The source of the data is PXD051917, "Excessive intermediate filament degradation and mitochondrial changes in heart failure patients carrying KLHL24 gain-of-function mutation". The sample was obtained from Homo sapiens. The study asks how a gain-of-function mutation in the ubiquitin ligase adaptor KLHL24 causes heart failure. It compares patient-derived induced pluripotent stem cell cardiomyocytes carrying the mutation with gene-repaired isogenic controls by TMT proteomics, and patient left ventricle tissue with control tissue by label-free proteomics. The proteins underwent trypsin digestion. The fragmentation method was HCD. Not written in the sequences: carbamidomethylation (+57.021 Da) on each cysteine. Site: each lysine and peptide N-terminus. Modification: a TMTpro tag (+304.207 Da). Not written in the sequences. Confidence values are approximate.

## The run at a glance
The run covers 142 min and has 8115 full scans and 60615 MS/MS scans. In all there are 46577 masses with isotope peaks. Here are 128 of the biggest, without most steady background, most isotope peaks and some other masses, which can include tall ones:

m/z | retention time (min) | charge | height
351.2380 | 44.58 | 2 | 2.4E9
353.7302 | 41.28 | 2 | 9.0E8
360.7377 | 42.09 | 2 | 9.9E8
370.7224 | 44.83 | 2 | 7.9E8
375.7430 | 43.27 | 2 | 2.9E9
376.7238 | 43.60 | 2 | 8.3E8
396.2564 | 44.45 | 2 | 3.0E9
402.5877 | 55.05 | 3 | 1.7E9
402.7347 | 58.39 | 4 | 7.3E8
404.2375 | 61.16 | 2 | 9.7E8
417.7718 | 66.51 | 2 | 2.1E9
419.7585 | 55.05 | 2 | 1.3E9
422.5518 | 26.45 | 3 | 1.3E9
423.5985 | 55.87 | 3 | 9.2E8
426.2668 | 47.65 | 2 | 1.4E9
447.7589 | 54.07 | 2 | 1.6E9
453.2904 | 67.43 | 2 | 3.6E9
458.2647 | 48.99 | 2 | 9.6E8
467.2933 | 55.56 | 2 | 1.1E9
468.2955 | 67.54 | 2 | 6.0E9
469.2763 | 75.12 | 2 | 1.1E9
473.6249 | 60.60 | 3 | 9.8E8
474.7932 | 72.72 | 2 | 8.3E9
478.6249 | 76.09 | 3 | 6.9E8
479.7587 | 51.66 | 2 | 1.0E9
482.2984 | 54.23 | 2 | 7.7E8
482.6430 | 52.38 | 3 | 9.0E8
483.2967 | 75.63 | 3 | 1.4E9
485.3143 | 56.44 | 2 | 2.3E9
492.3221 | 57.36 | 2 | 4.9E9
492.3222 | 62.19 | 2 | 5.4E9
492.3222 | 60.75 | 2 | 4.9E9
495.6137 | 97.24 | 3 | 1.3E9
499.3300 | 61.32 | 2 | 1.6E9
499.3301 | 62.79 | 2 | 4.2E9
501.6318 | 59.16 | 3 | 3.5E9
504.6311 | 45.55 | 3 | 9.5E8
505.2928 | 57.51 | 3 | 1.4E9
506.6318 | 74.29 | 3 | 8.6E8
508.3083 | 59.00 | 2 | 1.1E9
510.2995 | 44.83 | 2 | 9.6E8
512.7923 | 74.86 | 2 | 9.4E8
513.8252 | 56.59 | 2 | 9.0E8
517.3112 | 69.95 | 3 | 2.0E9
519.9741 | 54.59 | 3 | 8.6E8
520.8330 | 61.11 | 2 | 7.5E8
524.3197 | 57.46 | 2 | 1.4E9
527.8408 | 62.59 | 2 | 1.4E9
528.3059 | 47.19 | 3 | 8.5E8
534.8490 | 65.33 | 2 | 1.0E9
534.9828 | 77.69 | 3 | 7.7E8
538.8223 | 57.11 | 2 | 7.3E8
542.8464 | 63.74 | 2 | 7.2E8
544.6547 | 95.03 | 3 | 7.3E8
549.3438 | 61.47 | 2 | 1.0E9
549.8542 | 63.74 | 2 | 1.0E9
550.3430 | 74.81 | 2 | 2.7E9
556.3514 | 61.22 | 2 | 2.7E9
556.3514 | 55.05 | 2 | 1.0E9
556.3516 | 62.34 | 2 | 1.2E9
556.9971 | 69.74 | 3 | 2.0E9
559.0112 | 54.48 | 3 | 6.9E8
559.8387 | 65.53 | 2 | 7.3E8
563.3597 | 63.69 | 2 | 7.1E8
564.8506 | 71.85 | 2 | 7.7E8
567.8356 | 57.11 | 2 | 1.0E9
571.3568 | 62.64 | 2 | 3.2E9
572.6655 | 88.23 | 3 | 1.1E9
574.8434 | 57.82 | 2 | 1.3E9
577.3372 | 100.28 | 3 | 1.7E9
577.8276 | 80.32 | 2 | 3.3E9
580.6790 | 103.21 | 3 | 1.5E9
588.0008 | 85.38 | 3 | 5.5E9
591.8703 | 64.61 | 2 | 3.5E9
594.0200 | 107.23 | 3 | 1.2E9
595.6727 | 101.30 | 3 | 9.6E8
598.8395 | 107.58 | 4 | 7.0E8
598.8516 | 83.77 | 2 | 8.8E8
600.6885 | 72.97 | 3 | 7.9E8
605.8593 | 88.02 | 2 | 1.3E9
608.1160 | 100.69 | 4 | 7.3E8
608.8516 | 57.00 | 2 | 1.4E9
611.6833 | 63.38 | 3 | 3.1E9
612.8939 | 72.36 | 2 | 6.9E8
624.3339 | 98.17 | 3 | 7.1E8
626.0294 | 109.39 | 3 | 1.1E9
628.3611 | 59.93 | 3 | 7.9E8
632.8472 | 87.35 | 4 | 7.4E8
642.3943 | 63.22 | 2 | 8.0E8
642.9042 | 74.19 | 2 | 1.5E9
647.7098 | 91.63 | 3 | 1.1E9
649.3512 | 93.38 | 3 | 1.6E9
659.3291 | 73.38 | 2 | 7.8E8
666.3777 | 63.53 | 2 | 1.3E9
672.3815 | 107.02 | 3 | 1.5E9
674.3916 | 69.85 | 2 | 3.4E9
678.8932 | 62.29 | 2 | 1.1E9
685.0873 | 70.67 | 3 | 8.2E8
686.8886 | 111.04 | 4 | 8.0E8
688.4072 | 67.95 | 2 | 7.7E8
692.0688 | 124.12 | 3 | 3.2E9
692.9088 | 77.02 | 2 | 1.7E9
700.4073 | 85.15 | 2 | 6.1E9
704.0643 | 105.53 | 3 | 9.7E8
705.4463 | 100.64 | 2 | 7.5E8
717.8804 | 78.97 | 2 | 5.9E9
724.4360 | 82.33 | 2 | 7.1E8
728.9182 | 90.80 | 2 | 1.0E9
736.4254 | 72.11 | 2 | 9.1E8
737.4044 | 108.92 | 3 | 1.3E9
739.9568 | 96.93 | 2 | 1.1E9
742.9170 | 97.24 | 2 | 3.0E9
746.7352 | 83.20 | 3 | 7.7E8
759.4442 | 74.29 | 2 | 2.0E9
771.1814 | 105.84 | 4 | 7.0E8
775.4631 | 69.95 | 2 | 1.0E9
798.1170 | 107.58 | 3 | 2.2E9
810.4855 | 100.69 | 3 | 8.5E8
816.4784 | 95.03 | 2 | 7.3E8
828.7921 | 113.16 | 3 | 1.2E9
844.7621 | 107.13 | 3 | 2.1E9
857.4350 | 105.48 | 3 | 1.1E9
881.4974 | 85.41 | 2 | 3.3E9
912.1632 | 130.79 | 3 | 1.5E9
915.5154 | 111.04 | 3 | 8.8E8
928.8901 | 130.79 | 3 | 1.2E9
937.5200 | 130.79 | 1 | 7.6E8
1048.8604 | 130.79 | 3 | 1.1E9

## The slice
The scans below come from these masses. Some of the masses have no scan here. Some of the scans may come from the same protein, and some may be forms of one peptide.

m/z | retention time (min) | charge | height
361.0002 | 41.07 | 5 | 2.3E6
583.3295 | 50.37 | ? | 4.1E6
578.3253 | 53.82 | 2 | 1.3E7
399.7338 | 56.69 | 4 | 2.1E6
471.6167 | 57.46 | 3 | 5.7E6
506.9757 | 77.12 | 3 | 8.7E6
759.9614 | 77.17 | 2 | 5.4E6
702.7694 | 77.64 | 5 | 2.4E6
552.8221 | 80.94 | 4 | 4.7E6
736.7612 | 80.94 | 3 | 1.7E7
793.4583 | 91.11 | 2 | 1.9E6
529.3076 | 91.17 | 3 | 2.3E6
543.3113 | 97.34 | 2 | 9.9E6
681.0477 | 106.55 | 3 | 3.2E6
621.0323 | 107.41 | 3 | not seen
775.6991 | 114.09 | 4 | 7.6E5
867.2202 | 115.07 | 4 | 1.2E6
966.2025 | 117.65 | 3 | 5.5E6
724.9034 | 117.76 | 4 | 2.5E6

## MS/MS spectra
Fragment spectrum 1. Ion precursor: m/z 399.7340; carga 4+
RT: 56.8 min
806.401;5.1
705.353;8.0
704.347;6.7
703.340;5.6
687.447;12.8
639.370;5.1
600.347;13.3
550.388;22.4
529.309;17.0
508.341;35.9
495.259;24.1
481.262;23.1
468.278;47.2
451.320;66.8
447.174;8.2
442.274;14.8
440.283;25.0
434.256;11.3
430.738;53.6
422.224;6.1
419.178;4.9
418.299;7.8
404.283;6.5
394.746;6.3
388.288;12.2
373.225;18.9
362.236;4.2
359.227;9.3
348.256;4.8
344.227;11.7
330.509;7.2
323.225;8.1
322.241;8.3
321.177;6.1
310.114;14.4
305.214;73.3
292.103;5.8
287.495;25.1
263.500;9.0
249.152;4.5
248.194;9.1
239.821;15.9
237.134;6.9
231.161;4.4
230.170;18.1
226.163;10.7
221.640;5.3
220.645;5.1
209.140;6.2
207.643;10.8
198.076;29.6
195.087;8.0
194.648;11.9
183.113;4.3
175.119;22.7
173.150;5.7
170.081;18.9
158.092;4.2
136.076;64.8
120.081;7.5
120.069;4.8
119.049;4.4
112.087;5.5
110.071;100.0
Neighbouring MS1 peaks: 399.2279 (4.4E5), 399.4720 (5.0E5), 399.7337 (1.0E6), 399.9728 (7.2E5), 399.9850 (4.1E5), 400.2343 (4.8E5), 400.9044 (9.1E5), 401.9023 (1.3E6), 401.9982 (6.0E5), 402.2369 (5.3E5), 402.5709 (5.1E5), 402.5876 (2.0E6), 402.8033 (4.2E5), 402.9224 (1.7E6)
Peptide: RFHDEVGK (likely)
Source protein: ADP-ribosylation factor-binding protein GGA1 (GGA1, Q9UJY5), if the peptide is right
Annotated peaks:
mz,ion
110.07,Imm-H
112.09,Imm-R-NH3
120.08,Imm-F
226.16,y1++
231.16,b1++
249.15,b3+++
287.50,b4+++
305.21,whole tag
330.51,b5+++
373.23,b3++
422.22,b4-NH3++
430.74,b4++
451.32,y1
495.26,b5++
508.34,y2

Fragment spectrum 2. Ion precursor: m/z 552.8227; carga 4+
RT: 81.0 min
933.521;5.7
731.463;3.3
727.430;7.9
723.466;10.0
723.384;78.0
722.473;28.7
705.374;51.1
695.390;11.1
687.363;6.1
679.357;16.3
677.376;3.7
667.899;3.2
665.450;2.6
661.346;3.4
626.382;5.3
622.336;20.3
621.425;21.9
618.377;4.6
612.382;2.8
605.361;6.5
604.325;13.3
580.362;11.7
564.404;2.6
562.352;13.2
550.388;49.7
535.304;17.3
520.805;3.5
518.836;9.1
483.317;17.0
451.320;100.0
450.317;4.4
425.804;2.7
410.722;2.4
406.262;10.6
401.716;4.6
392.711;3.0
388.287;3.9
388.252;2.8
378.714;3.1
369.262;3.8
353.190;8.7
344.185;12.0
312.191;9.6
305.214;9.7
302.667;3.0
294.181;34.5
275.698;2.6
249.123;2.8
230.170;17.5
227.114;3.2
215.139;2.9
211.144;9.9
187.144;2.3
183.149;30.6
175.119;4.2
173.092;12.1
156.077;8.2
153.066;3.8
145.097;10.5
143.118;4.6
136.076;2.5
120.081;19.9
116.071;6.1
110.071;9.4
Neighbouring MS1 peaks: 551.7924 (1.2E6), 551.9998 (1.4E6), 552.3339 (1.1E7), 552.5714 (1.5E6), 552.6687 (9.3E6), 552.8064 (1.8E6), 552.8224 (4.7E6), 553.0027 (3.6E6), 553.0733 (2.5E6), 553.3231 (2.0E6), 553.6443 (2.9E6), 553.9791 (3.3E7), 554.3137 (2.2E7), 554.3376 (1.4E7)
Peptide: KIDASQTEFEK (near certain)
Source protein: Protein transport protein Sec31A (SEC31A, O94979)
Annotated peaks:
mz,ion
120.08,Imm-F
305.21,whole tag
369.26,b1++
425.80,b2++
451.32,y1
483.32,b3++
518.84,b4++
562.35,b5++
580.36,y2
626.38,b6++
667.90,b7-H2O++
727.43,y3

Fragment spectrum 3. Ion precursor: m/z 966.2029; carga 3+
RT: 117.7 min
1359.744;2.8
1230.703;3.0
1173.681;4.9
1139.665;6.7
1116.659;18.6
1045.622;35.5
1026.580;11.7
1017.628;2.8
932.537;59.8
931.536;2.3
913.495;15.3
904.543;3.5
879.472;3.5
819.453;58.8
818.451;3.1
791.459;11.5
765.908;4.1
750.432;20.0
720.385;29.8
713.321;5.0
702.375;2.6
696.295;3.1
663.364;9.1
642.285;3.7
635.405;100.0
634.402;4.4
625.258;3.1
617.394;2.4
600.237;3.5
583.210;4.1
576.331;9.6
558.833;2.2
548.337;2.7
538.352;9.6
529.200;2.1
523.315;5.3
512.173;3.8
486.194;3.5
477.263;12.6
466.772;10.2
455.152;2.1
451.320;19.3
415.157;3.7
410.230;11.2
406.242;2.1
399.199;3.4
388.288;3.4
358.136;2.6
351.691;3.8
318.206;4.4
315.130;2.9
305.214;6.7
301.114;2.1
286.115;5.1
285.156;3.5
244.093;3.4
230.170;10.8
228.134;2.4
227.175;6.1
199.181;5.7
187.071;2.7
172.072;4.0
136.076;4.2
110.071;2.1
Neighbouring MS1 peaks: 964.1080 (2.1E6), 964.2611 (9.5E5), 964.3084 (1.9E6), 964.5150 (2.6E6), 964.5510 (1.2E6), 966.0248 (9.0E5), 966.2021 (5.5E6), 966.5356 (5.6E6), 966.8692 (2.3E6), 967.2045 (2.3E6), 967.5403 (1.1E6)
Peptide: GDVSGVLIAGGENGNIILYDPSK (near certain)
Source protein: Protein transport protein Sec31A (SEC31A, O94979)
Annotated peaks:
mz,ion
136.08,Imm-Y
172.07,internal NG
187.07,internal GE
199.18,internal LI-CO
227.18,internal LI
228.13,internal NI
244.09,internal EN
285.16,internal GNI
286.12,internal NGN
301.11,internal GEN
305.21,whole tag
315.13,internal AGGE
318.21,y3++
358.14,internal GGEN
399.20,internal NGNI
415.16,internal ENGN
451.32,y1
477.26,b2
538.35,y2
548.34,a3
576.33,b3
617.39,y3-H2O
635.41,y3
663.36,b4
702.38,b5-H2O
720.39,b5
750.43,y4
791.46,a6
819.45,b6
904.54,a7
913.50,y5
932.54,b7
1017.63,a8
1026.58,y6
1045.62,b8
1116.66,b9
1139.67,y7
1173.68,b10
1230.70,b11
1359.74,b12

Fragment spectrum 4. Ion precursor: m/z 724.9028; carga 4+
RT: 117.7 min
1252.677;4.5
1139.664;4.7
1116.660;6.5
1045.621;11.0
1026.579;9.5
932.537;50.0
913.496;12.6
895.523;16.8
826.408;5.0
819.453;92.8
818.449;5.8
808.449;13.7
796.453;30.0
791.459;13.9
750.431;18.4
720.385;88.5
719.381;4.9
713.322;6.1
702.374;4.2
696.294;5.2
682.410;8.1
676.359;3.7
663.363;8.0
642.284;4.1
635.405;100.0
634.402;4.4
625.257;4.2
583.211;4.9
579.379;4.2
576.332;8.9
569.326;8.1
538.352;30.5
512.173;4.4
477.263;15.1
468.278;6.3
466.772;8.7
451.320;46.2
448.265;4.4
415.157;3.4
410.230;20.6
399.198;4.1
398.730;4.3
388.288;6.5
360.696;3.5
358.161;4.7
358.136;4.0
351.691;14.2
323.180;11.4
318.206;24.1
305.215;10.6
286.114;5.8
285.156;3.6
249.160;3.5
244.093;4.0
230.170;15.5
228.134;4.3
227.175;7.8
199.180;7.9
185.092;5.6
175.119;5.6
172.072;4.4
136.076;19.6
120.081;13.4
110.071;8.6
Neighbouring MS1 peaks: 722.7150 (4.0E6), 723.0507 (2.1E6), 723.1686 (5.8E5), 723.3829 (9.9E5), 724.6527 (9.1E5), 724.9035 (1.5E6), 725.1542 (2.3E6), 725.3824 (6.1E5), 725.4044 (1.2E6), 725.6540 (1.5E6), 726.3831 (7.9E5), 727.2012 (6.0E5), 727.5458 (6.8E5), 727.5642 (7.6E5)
Same neutral mass as scan 3, in a different charge state and at about the same time. Shared peaks include scan 3's y1, y2, y3, y3++, y4, y5, y6 and y7.
Peptide: GDVSGVLIAGGENGNIILYDPSK (near certain)
Source protein: Protein transport protein Sec31A (SEC31A, O94979)
Annotated peaks:
mz,ion
136.08,Imm-Y
172.07,internal NG
185.09,internal PS
199.18,internal LI-CO
227.18,internal LI
228.13,internal NI
244.09,internal EN
285.16,internal GNI
286.11,internal NGN
305.22,whole tag
318.21,y3++
358.14,internal GGEN
399.20,internal NGNI
415.16,internal ENGN
451.32,y1
477.26,b2
538.35,y2
576.33,b3
635.41,y3
663.36,b4
702.37,b5-H2O
720.39,b5
750.43,y4
791.46,a6
819.45,b6
913.50,y5
932.54,b7
1026.58,y6
1045.62,b8
1116.66,b9
1139.66,y7

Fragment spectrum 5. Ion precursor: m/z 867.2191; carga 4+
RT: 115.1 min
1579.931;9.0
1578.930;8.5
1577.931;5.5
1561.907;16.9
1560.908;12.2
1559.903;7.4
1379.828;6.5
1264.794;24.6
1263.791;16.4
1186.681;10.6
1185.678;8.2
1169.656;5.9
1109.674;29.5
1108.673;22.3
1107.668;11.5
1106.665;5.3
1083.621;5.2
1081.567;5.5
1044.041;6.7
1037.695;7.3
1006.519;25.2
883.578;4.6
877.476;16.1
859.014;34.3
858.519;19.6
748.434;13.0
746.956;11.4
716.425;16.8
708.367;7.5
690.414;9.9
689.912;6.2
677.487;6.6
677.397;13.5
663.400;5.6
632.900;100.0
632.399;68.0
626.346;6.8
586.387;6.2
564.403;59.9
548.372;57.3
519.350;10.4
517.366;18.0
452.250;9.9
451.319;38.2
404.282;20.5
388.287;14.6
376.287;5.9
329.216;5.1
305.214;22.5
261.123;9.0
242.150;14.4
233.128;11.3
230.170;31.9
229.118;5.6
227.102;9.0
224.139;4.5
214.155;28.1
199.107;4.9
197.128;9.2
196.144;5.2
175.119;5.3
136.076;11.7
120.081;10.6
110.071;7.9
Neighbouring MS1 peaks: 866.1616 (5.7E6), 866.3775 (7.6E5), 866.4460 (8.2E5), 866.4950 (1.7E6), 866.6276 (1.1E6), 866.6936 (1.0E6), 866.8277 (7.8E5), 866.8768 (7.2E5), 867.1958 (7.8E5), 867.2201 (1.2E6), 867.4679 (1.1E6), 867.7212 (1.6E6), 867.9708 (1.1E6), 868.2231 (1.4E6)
Peptide: VICAEEPYICKDFPETNNILK (near certain)
Source protein: GMP synthase [glutamine-hydrolyzing] (GMPS, P49915)
Annotated peaks:
mz,ion
120.08,Imm-F
136.08,Imm-Y
305.21,whole tag
376.29,a1
404.28,b1
451.32,y1
517.37,b2
564.40,y2
677.40,b3
677.49,y3
708.37,internal CKD
748.43,b4
877.48,b5
1006.52,b6
1044.04,b12++
1081.57,internal PYICKD

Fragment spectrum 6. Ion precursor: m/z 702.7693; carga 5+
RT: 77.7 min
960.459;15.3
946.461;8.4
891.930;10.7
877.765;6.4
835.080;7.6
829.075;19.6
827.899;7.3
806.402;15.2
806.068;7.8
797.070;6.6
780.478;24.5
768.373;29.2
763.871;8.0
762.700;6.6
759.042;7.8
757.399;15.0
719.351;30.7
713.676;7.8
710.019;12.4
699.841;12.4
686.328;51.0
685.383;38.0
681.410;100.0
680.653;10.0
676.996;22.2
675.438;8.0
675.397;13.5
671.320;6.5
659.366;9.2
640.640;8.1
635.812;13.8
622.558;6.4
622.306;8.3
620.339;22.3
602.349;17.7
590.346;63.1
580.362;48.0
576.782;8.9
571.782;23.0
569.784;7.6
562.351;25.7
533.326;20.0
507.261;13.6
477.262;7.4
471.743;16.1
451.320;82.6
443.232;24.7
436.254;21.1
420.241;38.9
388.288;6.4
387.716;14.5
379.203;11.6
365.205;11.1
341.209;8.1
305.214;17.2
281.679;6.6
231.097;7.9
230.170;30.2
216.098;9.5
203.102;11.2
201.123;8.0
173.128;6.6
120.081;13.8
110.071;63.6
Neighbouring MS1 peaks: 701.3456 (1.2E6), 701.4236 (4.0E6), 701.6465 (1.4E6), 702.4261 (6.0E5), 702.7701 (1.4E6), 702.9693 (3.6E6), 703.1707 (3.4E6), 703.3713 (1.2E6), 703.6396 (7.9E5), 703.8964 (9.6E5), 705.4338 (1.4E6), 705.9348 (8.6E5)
Peptide: MPSHQGAEQQQQQHHVFISQVVTEK (near certain)
Source protein: Protein transport protein Sec31A (SEC31A, O94979)
Annotated peaks:
mz,ion
110.07,Imm-H
120.08,Imm-F
173.13,internal IS-CO
201.12,internal IS
203.10,internal TE-CO
216.10,internal SQ
231.10,internal TE
281.68,y2-H2O++
305.21,whole tag
341.21,y3++
379.20,b4++
436.25,b1
443.23,b5++
451.32,y1
471.74,b6++
507.26,b7++
562.35,y2-H2O
571.78,b8++
580.36,y2
620.34,b3
635.81,b9++
640.64,b14+++
681.41,y3
686.33,b15+++
699.84,b10++
719.35,b16+++
757.40,b4
763.87,b11++
768.37,b17+++
780.48,y4
806.07,b18+++
806.40,b18+++ iso1
827.90,b12++
835.08,b19+++
877.77,b20+++
891.93,b13++
960.46,b14++

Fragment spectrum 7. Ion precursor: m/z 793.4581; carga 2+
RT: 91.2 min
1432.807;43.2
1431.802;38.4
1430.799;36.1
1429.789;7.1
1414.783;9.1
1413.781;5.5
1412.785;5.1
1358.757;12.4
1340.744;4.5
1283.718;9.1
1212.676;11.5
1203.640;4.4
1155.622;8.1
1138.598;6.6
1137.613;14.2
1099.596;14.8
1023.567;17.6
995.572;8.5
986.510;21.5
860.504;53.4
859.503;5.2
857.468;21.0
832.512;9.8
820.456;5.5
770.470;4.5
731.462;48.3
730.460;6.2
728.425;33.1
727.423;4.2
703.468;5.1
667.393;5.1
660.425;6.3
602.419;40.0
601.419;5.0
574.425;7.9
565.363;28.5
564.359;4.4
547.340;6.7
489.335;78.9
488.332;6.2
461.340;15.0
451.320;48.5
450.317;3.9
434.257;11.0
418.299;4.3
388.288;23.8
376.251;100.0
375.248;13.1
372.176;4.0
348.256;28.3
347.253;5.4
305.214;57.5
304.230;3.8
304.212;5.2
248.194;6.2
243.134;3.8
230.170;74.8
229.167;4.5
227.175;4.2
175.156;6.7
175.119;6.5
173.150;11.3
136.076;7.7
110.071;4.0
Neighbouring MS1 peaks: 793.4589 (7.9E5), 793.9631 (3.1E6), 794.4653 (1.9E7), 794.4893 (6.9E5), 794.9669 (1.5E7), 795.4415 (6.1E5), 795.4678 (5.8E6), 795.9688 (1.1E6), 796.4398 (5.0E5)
Peptide: ELLCVSEK (very likely)
Source protein: Inositol polyphosphate 1-phosphatase (INPP1, P49441)
Annotated peaks:
mz,ion
305.21,whole tag
434.26,b1
451.32,y1
547.34,b2
660.43,b3
667.39,y3
820.46,b4

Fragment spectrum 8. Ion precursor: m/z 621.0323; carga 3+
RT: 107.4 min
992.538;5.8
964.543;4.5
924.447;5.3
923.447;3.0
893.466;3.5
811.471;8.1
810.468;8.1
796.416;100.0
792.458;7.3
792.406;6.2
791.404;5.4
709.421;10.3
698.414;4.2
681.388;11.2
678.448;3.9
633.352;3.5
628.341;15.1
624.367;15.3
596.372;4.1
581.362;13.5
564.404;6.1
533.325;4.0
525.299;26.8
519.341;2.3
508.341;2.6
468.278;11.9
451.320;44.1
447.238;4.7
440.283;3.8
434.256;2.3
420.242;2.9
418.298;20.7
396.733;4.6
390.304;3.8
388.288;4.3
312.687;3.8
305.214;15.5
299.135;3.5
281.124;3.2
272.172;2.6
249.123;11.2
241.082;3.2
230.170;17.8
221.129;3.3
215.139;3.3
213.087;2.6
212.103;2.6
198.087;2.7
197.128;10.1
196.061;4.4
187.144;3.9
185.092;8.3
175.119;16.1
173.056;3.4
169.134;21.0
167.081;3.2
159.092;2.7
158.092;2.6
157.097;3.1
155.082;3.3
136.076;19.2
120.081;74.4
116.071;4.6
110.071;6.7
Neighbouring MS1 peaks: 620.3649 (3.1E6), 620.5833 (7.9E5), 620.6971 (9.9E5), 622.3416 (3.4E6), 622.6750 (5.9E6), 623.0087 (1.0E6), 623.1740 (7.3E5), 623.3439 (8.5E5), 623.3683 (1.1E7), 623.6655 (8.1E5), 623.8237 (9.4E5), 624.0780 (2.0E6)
Peptide: unidentified

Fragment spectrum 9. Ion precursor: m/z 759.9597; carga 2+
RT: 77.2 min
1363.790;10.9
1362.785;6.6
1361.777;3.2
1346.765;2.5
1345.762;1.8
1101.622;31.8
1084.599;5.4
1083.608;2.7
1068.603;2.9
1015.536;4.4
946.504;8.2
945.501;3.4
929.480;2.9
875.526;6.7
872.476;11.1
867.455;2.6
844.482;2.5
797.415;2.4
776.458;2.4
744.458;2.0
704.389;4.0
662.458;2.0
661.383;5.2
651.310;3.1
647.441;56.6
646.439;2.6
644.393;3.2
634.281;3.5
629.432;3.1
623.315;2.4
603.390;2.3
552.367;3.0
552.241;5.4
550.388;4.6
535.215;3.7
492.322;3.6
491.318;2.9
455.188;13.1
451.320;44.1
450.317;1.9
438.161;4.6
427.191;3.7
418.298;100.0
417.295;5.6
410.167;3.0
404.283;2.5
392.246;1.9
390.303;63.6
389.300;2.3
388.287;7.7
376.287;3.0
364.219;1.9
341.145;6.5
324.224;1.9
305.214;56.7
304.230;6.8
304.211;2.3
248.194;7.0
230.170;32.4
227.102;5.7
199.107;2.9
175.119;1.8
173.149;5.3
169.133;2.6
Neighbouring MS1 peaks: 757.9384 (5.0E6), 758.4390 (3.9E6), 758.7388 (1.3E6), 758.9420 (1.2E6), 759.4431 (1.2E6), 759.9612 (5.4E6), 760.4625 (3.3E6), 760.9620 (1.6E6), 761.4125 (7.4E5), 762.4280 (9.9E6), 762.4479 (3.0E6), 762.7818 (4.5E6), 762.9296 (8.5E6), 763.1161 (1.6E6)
Peptide: IPENNPVK (near certain)
Source protein: Junctional adhesion molecule A (F11R, Q9Y624)
Annotated peaks:
mz,ion
199.11,internal PE-CO
227.10,internal PE
305.21,whole tag
341.15,internal PEN
390.30,a1
418.30,b1
451.32,y1
455.19,internal PENN
550.39,y2
552.24,internal PENNP
629.43,y3-H2O
644.39,b3
647.44,y3
651.31,internal PENNPV
744.46,y4-NH3
844.48,a5
872.48,b5
875.53,y5
1068.60,b7
1083.61,y7-H2O
1084.60,y7-NH3
1101.62,y7

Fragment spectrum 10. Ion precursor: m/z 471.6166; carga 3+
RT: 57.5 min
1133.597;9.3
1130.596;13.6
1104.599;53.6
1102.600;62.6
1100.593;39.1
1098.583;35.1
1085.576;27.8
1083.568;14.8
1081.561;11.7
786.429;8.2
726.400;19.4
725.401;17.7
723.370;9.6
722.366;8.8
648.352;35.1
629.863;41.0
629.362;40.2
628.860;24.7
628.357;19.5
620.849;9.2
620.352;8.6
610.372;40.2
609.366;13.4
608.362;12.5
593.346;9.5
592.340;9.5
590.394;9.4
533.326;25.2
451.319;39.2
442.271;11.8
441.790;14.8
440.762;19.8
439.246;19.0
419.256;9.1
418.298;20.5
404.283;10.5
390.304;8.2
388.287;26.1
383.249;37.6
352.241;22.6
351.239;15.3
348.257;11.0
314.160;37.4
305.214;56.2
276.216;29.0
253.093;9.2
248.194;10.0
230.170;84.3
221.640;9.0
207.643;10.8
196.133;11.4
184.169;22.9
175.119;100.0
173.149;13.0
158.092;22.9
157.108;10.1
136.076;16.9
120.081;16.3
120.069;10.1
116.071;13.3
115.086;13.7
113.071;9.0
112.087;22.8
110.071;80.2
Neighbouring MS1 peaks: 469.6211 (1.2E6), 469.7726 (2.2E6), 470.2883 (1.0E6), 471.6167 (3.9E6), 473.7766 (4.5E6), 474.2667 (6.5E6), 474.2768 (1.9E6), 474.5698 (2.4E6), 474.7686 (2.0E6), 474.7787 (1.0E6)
Peptide: LDDASKR (very likely)
Source protein: Protein transport protein Sec31A (SEC31A, O94979)
Annotated peaks:
mz,ion
112.09,Imm-R-NH3
157.11,y1-H2O
158.09,y1-NH3
175.12,y1
305.21,whole tag
383.25,y4++
390.30,a1
418.30,b1
440.76,y5++
533.33,b2
590.39,y2-NH3
620.35,a3
648.35,b3

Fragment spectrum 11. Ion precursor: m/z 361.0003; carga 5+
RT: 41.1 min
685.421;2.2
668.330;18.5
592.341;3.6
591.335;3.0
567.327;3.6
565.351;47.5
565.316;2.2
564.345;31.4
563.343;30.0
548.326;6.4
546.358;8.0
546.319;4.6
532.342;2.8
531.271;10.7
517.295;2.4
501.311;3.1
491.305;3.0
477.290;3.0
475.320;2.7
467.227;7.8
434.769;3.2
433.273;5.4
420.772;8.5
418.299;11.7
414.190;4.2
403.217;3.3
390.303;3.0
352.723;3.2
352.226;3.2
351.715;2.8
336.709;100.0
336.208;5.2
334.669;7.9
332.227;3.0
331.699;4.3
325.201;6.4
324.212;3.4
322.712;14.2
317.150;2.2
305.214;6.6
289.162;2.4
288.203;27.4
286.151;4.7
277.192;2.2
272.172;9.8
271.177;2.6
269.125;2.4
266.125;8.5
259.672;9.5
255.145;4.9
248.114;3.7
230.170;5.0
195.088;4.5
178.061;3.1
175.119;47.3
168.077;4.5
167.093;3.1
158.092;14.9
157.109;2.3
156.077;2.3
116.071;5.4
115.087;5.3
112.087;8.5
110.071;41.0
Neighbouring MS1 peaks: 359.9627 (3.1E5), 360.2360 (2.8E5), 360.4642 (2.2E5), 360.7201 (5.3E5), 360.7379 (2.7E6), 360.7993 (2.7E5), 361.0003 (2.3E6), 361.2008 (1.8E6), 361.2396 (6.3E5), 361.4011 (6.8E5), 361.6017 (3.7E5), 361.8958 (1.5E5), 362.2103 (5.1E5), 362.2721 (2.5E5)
Peptide: GRPGPVAGHHQMPR (near certain)
Source protein: Protein transport protein Sec31A (SEC31A, O94979)
Annotated peaks:
mz,ion
110.07,Imm-H
112.09,Imm-R-NH3
157.11,y1-H2O
158.09,y1-NH3
167.09,internal GH-CO
175.12,y1
195.09,internal GH
255.15,y2-NH3
259.67,b2++
266.13,internal HQ
272.17,y2
305.21,whole tag
334.67,y5++
336.71,b4++
403.22,y3
434.77,b6++
467.23,y8++
501.31,b2-NH3
531.27,y4
567.33,b9++
668.33,y5

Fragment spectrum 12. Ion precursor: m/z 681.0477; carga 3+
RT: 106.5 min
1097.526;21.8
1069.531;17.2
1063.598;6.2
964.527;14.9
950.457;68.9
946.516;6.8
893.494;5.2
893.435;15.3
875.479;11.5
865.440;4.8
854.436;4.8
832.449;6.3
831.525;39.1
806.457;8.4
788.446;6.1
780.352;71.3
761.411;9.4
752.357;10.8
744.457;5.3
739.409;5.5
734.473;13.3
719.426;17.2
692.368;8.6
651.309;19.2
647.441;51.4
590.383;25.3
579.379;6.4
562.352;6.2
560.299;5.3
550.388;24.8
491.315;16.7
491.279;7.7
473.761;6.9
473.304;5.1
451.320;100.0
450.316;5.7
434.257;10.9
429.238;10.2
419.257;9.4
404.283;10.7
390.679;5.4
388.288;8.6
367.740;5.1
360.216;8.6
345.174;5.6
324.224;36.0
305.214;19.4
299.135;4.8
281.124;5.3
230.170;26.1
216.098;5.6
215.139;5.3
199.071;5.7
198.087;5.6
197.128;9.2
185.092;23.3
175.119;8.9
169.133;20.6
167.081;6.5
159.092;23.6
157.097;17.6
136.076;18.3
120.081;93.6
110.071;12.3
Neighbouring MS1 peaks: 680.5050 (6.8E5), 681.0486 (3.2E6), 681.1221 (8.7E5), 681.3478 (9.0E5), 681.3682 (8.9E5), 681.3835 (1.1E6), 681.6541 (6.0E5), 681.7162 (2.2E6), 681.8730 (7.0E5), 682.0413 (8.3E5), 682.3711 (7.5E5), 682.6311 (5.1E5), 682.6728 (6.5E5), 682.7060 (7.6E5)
Peptide: EGCEIGFIPSPVK (near certain)
Source protein: Voltage-dependent L-type calcium channel subunit beta-2 (CACNB2, Q08289)
Annotated peaks:
mz,ion
120.08,Imm-F
157.10,internal PS-CO
167.08,internal PS-H2O
169.13,internal PV-CO
185.09,internal PS
197.13,internal PV
305.21,whole tag
324.22,y3++
367.74,y4++
434.26,b1
451.32,y1
491.28,b2
550.39,y2
647.44,y3
651.31,b3
734.47,y4
752.36,a4
780.35,b4
831.53,y5
865.44,a5
893.44,b5
950.46,b6
1069.53,a7
1097.53,b7
Probably co-isolated: VSVESSAVNTTLIVYDCQK (4+), giving b2 491.32, y2 579.38, b3 590.38, b4 719.43, y3 739.41, b5 806.46, y4 854.44, b6 893.49, b7 964.53, b8 1063.60

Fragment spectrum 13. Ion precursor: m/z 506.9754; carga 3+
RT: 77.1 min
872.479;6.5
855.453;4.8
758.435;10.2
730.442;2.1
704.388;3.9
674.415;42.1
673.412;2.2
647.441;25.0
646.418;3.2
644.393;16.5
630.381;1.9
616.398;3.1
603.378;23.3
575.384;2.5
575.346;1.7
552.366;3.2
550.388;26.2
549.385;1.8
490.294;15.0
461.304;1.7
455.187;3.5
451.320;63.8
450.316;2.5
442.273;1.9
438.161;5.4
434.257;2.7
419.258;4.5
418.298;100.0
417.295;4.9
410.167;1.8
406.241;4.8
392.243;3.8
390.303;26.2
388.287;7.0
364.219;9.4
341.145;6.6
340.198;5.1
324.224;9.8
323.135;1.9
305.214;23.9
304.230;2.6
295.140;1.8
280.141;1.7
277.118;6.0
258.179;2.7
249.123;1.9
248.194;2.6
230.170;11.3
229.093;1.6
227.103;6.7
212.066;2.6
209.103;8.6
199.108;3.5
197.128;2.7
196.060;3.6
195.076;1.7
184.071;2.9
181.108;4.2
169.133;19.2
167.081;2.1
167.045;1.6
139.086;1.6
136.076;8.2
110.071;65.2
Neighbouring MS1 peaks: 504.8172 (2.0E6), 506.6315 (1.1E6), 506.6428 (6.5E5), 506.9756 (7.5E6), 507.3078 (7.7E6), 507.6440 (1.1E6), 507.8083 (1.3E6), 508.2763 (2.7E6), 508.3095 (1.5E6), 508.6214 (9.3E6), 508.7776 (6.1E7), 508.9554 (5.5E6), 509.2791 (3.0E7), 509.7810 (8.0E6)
The same neutral mass as scan 9, in a different charge state and at about the same time. Shared peaks include that scan's b1, b3, b5, y1, y2 and y3.
Peptide: IPENNPVK (near certain)
Source protein: Junctional adhesion molecule A (F11R, Q9Y624)
Annotated peaks:
mz,ion
169.13,internal PV-CO
197.13,internal PV
199.11,internal PE-CO
227.10,internal PE
229.09,internal NN
305.21,whole tag
323.14,internal PEN-H2O
324.22,y3++
341.15,internal PEN
390.30,a1
418.30,b1
451.32,y1
455.19,internal PENN
550.39,y2
616.40,a3
644.39,b3
647.44,y3
730.44,a4
758.44,b4
855.45,b5-NH3
872.48,b5

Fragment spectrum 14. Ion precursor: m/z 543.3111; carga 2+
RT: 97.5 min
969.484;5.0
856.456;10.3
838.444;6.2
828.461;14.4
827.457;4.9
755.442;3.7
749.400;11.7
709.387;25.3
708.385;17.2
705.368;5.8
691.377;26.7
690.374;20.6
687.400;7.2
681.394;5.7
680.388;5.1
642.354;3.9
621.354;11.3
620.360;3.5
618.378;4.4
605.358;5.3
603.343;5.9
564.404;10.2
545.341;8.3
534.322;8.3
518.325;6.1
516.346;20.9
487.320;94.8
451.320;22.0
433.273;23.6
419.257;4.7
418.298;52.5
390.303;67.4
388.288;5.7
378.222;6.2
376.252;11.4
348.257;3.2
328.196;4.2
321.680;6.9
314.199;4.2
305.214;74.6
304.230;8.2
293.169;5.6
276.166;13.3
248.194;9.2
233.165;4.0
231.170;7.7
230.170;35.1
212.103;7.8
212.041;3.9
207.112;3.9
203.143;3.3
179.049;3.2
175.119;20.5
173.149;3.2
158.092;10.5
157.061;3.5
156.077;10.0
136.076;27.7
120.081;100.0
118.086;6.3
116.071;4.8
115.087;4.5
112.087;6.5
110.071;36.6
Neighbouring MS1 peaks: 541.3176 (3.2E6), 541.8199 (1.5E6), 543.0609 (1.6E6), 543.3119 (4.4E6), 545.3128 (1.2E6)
Peptide: QTSSFLV (near certain)
Source protein: Junctional adhesion molecule A (F11R, Q9Y624)
Annotated peaks:
mz,ion
118.09,y1
120.08,Imm-F
231.17,y2
305.21,whole tag
433.27,b1
534.32,b2
603.34,b3-H2O
621.35,b3
680.39,a4
690.37,b4-H2O
708.39,b4

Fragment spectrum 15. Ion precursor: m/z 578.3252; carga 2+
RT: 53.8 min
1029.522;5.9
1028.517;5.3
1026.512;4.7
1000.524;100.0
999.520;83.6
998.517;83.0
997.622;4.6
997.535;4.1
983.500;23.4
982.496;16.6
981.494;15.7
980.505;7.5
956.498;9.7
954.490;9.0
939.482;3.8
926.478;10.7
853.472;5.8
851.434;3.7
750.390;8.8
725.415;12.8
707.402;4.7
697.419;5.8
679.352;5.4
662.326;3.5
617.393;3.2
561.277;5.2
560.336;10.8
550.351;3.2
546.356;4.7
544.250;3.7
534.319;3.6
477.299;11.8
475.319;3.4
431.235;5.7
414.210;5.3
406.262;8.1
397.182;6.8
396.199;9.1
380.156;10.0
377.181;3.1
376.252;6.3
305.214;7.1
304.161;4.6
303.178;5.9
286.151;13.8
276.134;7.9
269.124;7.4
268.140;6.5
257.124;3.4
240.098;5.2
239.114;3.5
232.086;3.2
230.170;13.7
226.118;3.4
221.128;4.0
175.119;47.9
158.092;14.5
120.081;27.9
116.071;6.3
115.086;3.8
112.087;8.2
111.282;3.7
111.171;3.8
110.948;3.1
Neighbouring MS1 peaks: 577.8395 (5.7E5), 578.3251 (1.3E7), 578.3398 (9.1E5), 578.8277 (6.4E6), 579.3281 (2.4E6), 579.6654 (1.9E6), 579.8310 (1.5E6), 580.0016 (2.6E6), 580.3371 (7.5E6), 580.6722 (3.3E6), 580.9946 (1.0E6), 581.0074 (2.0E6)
Peptide: TATFQQR (near certain)
Source protein: Polymerase delta-interacting protein 3 (POLDIP3, Q9BY77)
Annotated peaks:
mz,ion
112.09,Imm-R-NH3
120.08,Imm-F
158.09,y1-NH3
175.12,y1
286.15,y2-NH3
303.18,y2
305.21,whole tag
377.18,internal TFQ
406.26,b1
414.21,y3-NH3
431.24,y3
477.30,b2
550.35,a3
560.34,b3-H2O
561.28,y4-NH3
662.33,y5-NH3
679.35,y5
697.42,a4
707.40,b4-H2O
725.42,b4
750.39,y6
853.47,b5

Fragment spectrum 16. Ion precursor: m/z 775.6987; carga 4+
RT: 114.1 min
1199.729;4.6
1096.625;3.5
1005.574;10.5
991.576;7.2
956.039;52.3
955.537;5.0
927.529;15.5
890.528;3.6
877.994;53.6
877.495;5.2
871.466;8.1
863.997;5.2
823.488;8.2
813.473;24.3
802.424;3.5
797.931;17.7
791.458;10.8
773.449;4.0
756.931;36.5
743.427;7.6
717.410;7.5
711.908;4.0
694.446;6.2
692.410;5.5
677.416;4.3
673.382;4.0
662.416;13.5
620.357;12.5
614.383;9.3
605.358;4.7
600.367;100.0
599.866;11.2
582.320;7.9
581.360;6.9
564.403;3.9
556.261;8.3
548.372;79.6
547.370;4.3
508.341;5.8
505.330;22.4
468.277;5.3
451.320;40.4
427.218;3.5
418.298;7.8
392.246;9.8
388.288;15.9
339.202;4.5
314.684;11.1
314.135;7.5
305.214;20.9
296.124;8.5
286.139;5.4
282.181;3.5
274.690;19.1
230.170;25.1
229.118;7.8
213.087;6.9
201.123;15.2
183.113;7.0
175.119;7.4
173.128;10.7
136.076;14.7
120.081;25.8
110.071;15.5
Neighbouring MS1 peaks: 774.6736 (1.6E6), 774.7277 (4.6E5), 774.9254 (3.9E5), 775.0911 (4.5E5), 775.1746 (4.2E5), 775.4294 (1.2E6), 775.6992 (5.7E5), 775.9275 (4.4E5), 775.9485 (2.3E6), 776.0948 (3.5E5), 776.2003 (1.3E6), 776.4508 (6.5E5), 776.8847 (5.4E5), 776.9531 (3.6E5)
Peptide: SIDFKPSEIEVGVVTVENPK (near certain)
Source protein: Proteasome subunit alpha type-6 (PSMA6, P60900)
Annotated peaks:
mz,ion
120.08,Imm-F
173.13,internal VT-CO
183.11,internal VT-H2O
201.12,internal VT
229.12,internal ID
274.69,y2++
286.14,internal EVG
296.12,internal PSE-H2O
305.21,whole tag
314.14,internal PSE
392.25,b1
427.22,internal PSEI
451.32,y1
505.33,b2
548.37,y2
556.26,internal PSEIE
600.37,b5++
620.36,b3
662.42,y3
692.41,b7++
756.93,b8++
773.45,y4-H2O
791.46,y4
813.47,b9++
877.99,b10++
890.53,y5
927.53,b11++
956.04,b12++
991.58,y6
1005.57,b13++
1096.63,b15-H2O++
1199.73,b5

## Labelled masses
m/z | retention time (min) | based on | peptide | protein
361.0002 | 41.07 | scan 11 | GRPGPVAGHHQMPR | SEC31A
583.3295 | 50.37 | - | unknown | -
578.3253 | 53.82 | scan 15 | TATFQQR | POLDIP3
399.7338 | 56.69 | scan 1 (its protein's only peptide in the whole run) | RFHDEVGK (uncertain) | GGA1, if the peptide is right (rests on one peptide)
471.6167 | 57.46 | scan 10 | LDDASKR | SEC31A
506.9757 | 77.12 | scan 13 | IPENNPVK | F11R
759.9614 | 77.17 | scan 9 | IPENNPVK | F11R
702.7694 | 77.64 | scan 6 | MPSHQGAEQQQQQHHVFISQVVTEK | SEC31A
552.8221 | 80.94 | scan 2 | KIDASQTEFEK | SEC31A
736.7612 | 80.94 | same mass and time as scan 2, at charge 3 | KIDASQTEFEK | SEC31A
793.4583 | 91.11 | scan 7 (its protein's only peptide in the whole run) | ELLCVSEK | INPP1 (rests on one peptide)
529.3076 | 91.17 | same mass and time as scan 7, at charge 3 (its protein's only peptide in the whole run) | ELLCVSEK | INPP1 (rests on one peptide)
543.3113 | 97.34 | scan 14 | QTSSFLV | F11R
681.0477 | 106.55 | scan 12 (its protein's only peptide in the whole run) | EGCEIGFIPSPVK | CACNB2 (rests on one peptide)
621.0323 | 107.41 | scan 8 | unknown | -
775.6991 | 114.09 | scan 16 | SIDFKPSEIEVGVVTVENPK | PSMA6
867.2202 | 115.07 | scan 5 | VICAEEPYICKDFPETNNILK | GMPS
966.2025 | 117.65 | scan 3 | GDVSGVLIAGGENGNIILYDPSK | SEC31A
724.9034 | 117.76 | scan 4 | GDVSGVLIAGGENGNIILYDPSK | SEC31A

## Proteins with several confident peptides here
- Scans 2, 3, 4, 6, 10 and 11: 5 peptides of Protein transport protein Sec31A (SEC31A, O94979). These scans cover residues 83-105, 412-436, 461-471, 812-825 and 1143-1149 of its 1220 residues.
- Scans 9, 13 and 14: 2 peptides of Junctional adhesion molecule A (F11R, Q9Y624). These scans cover residues 40-47 and 293-299 of its 299 residues.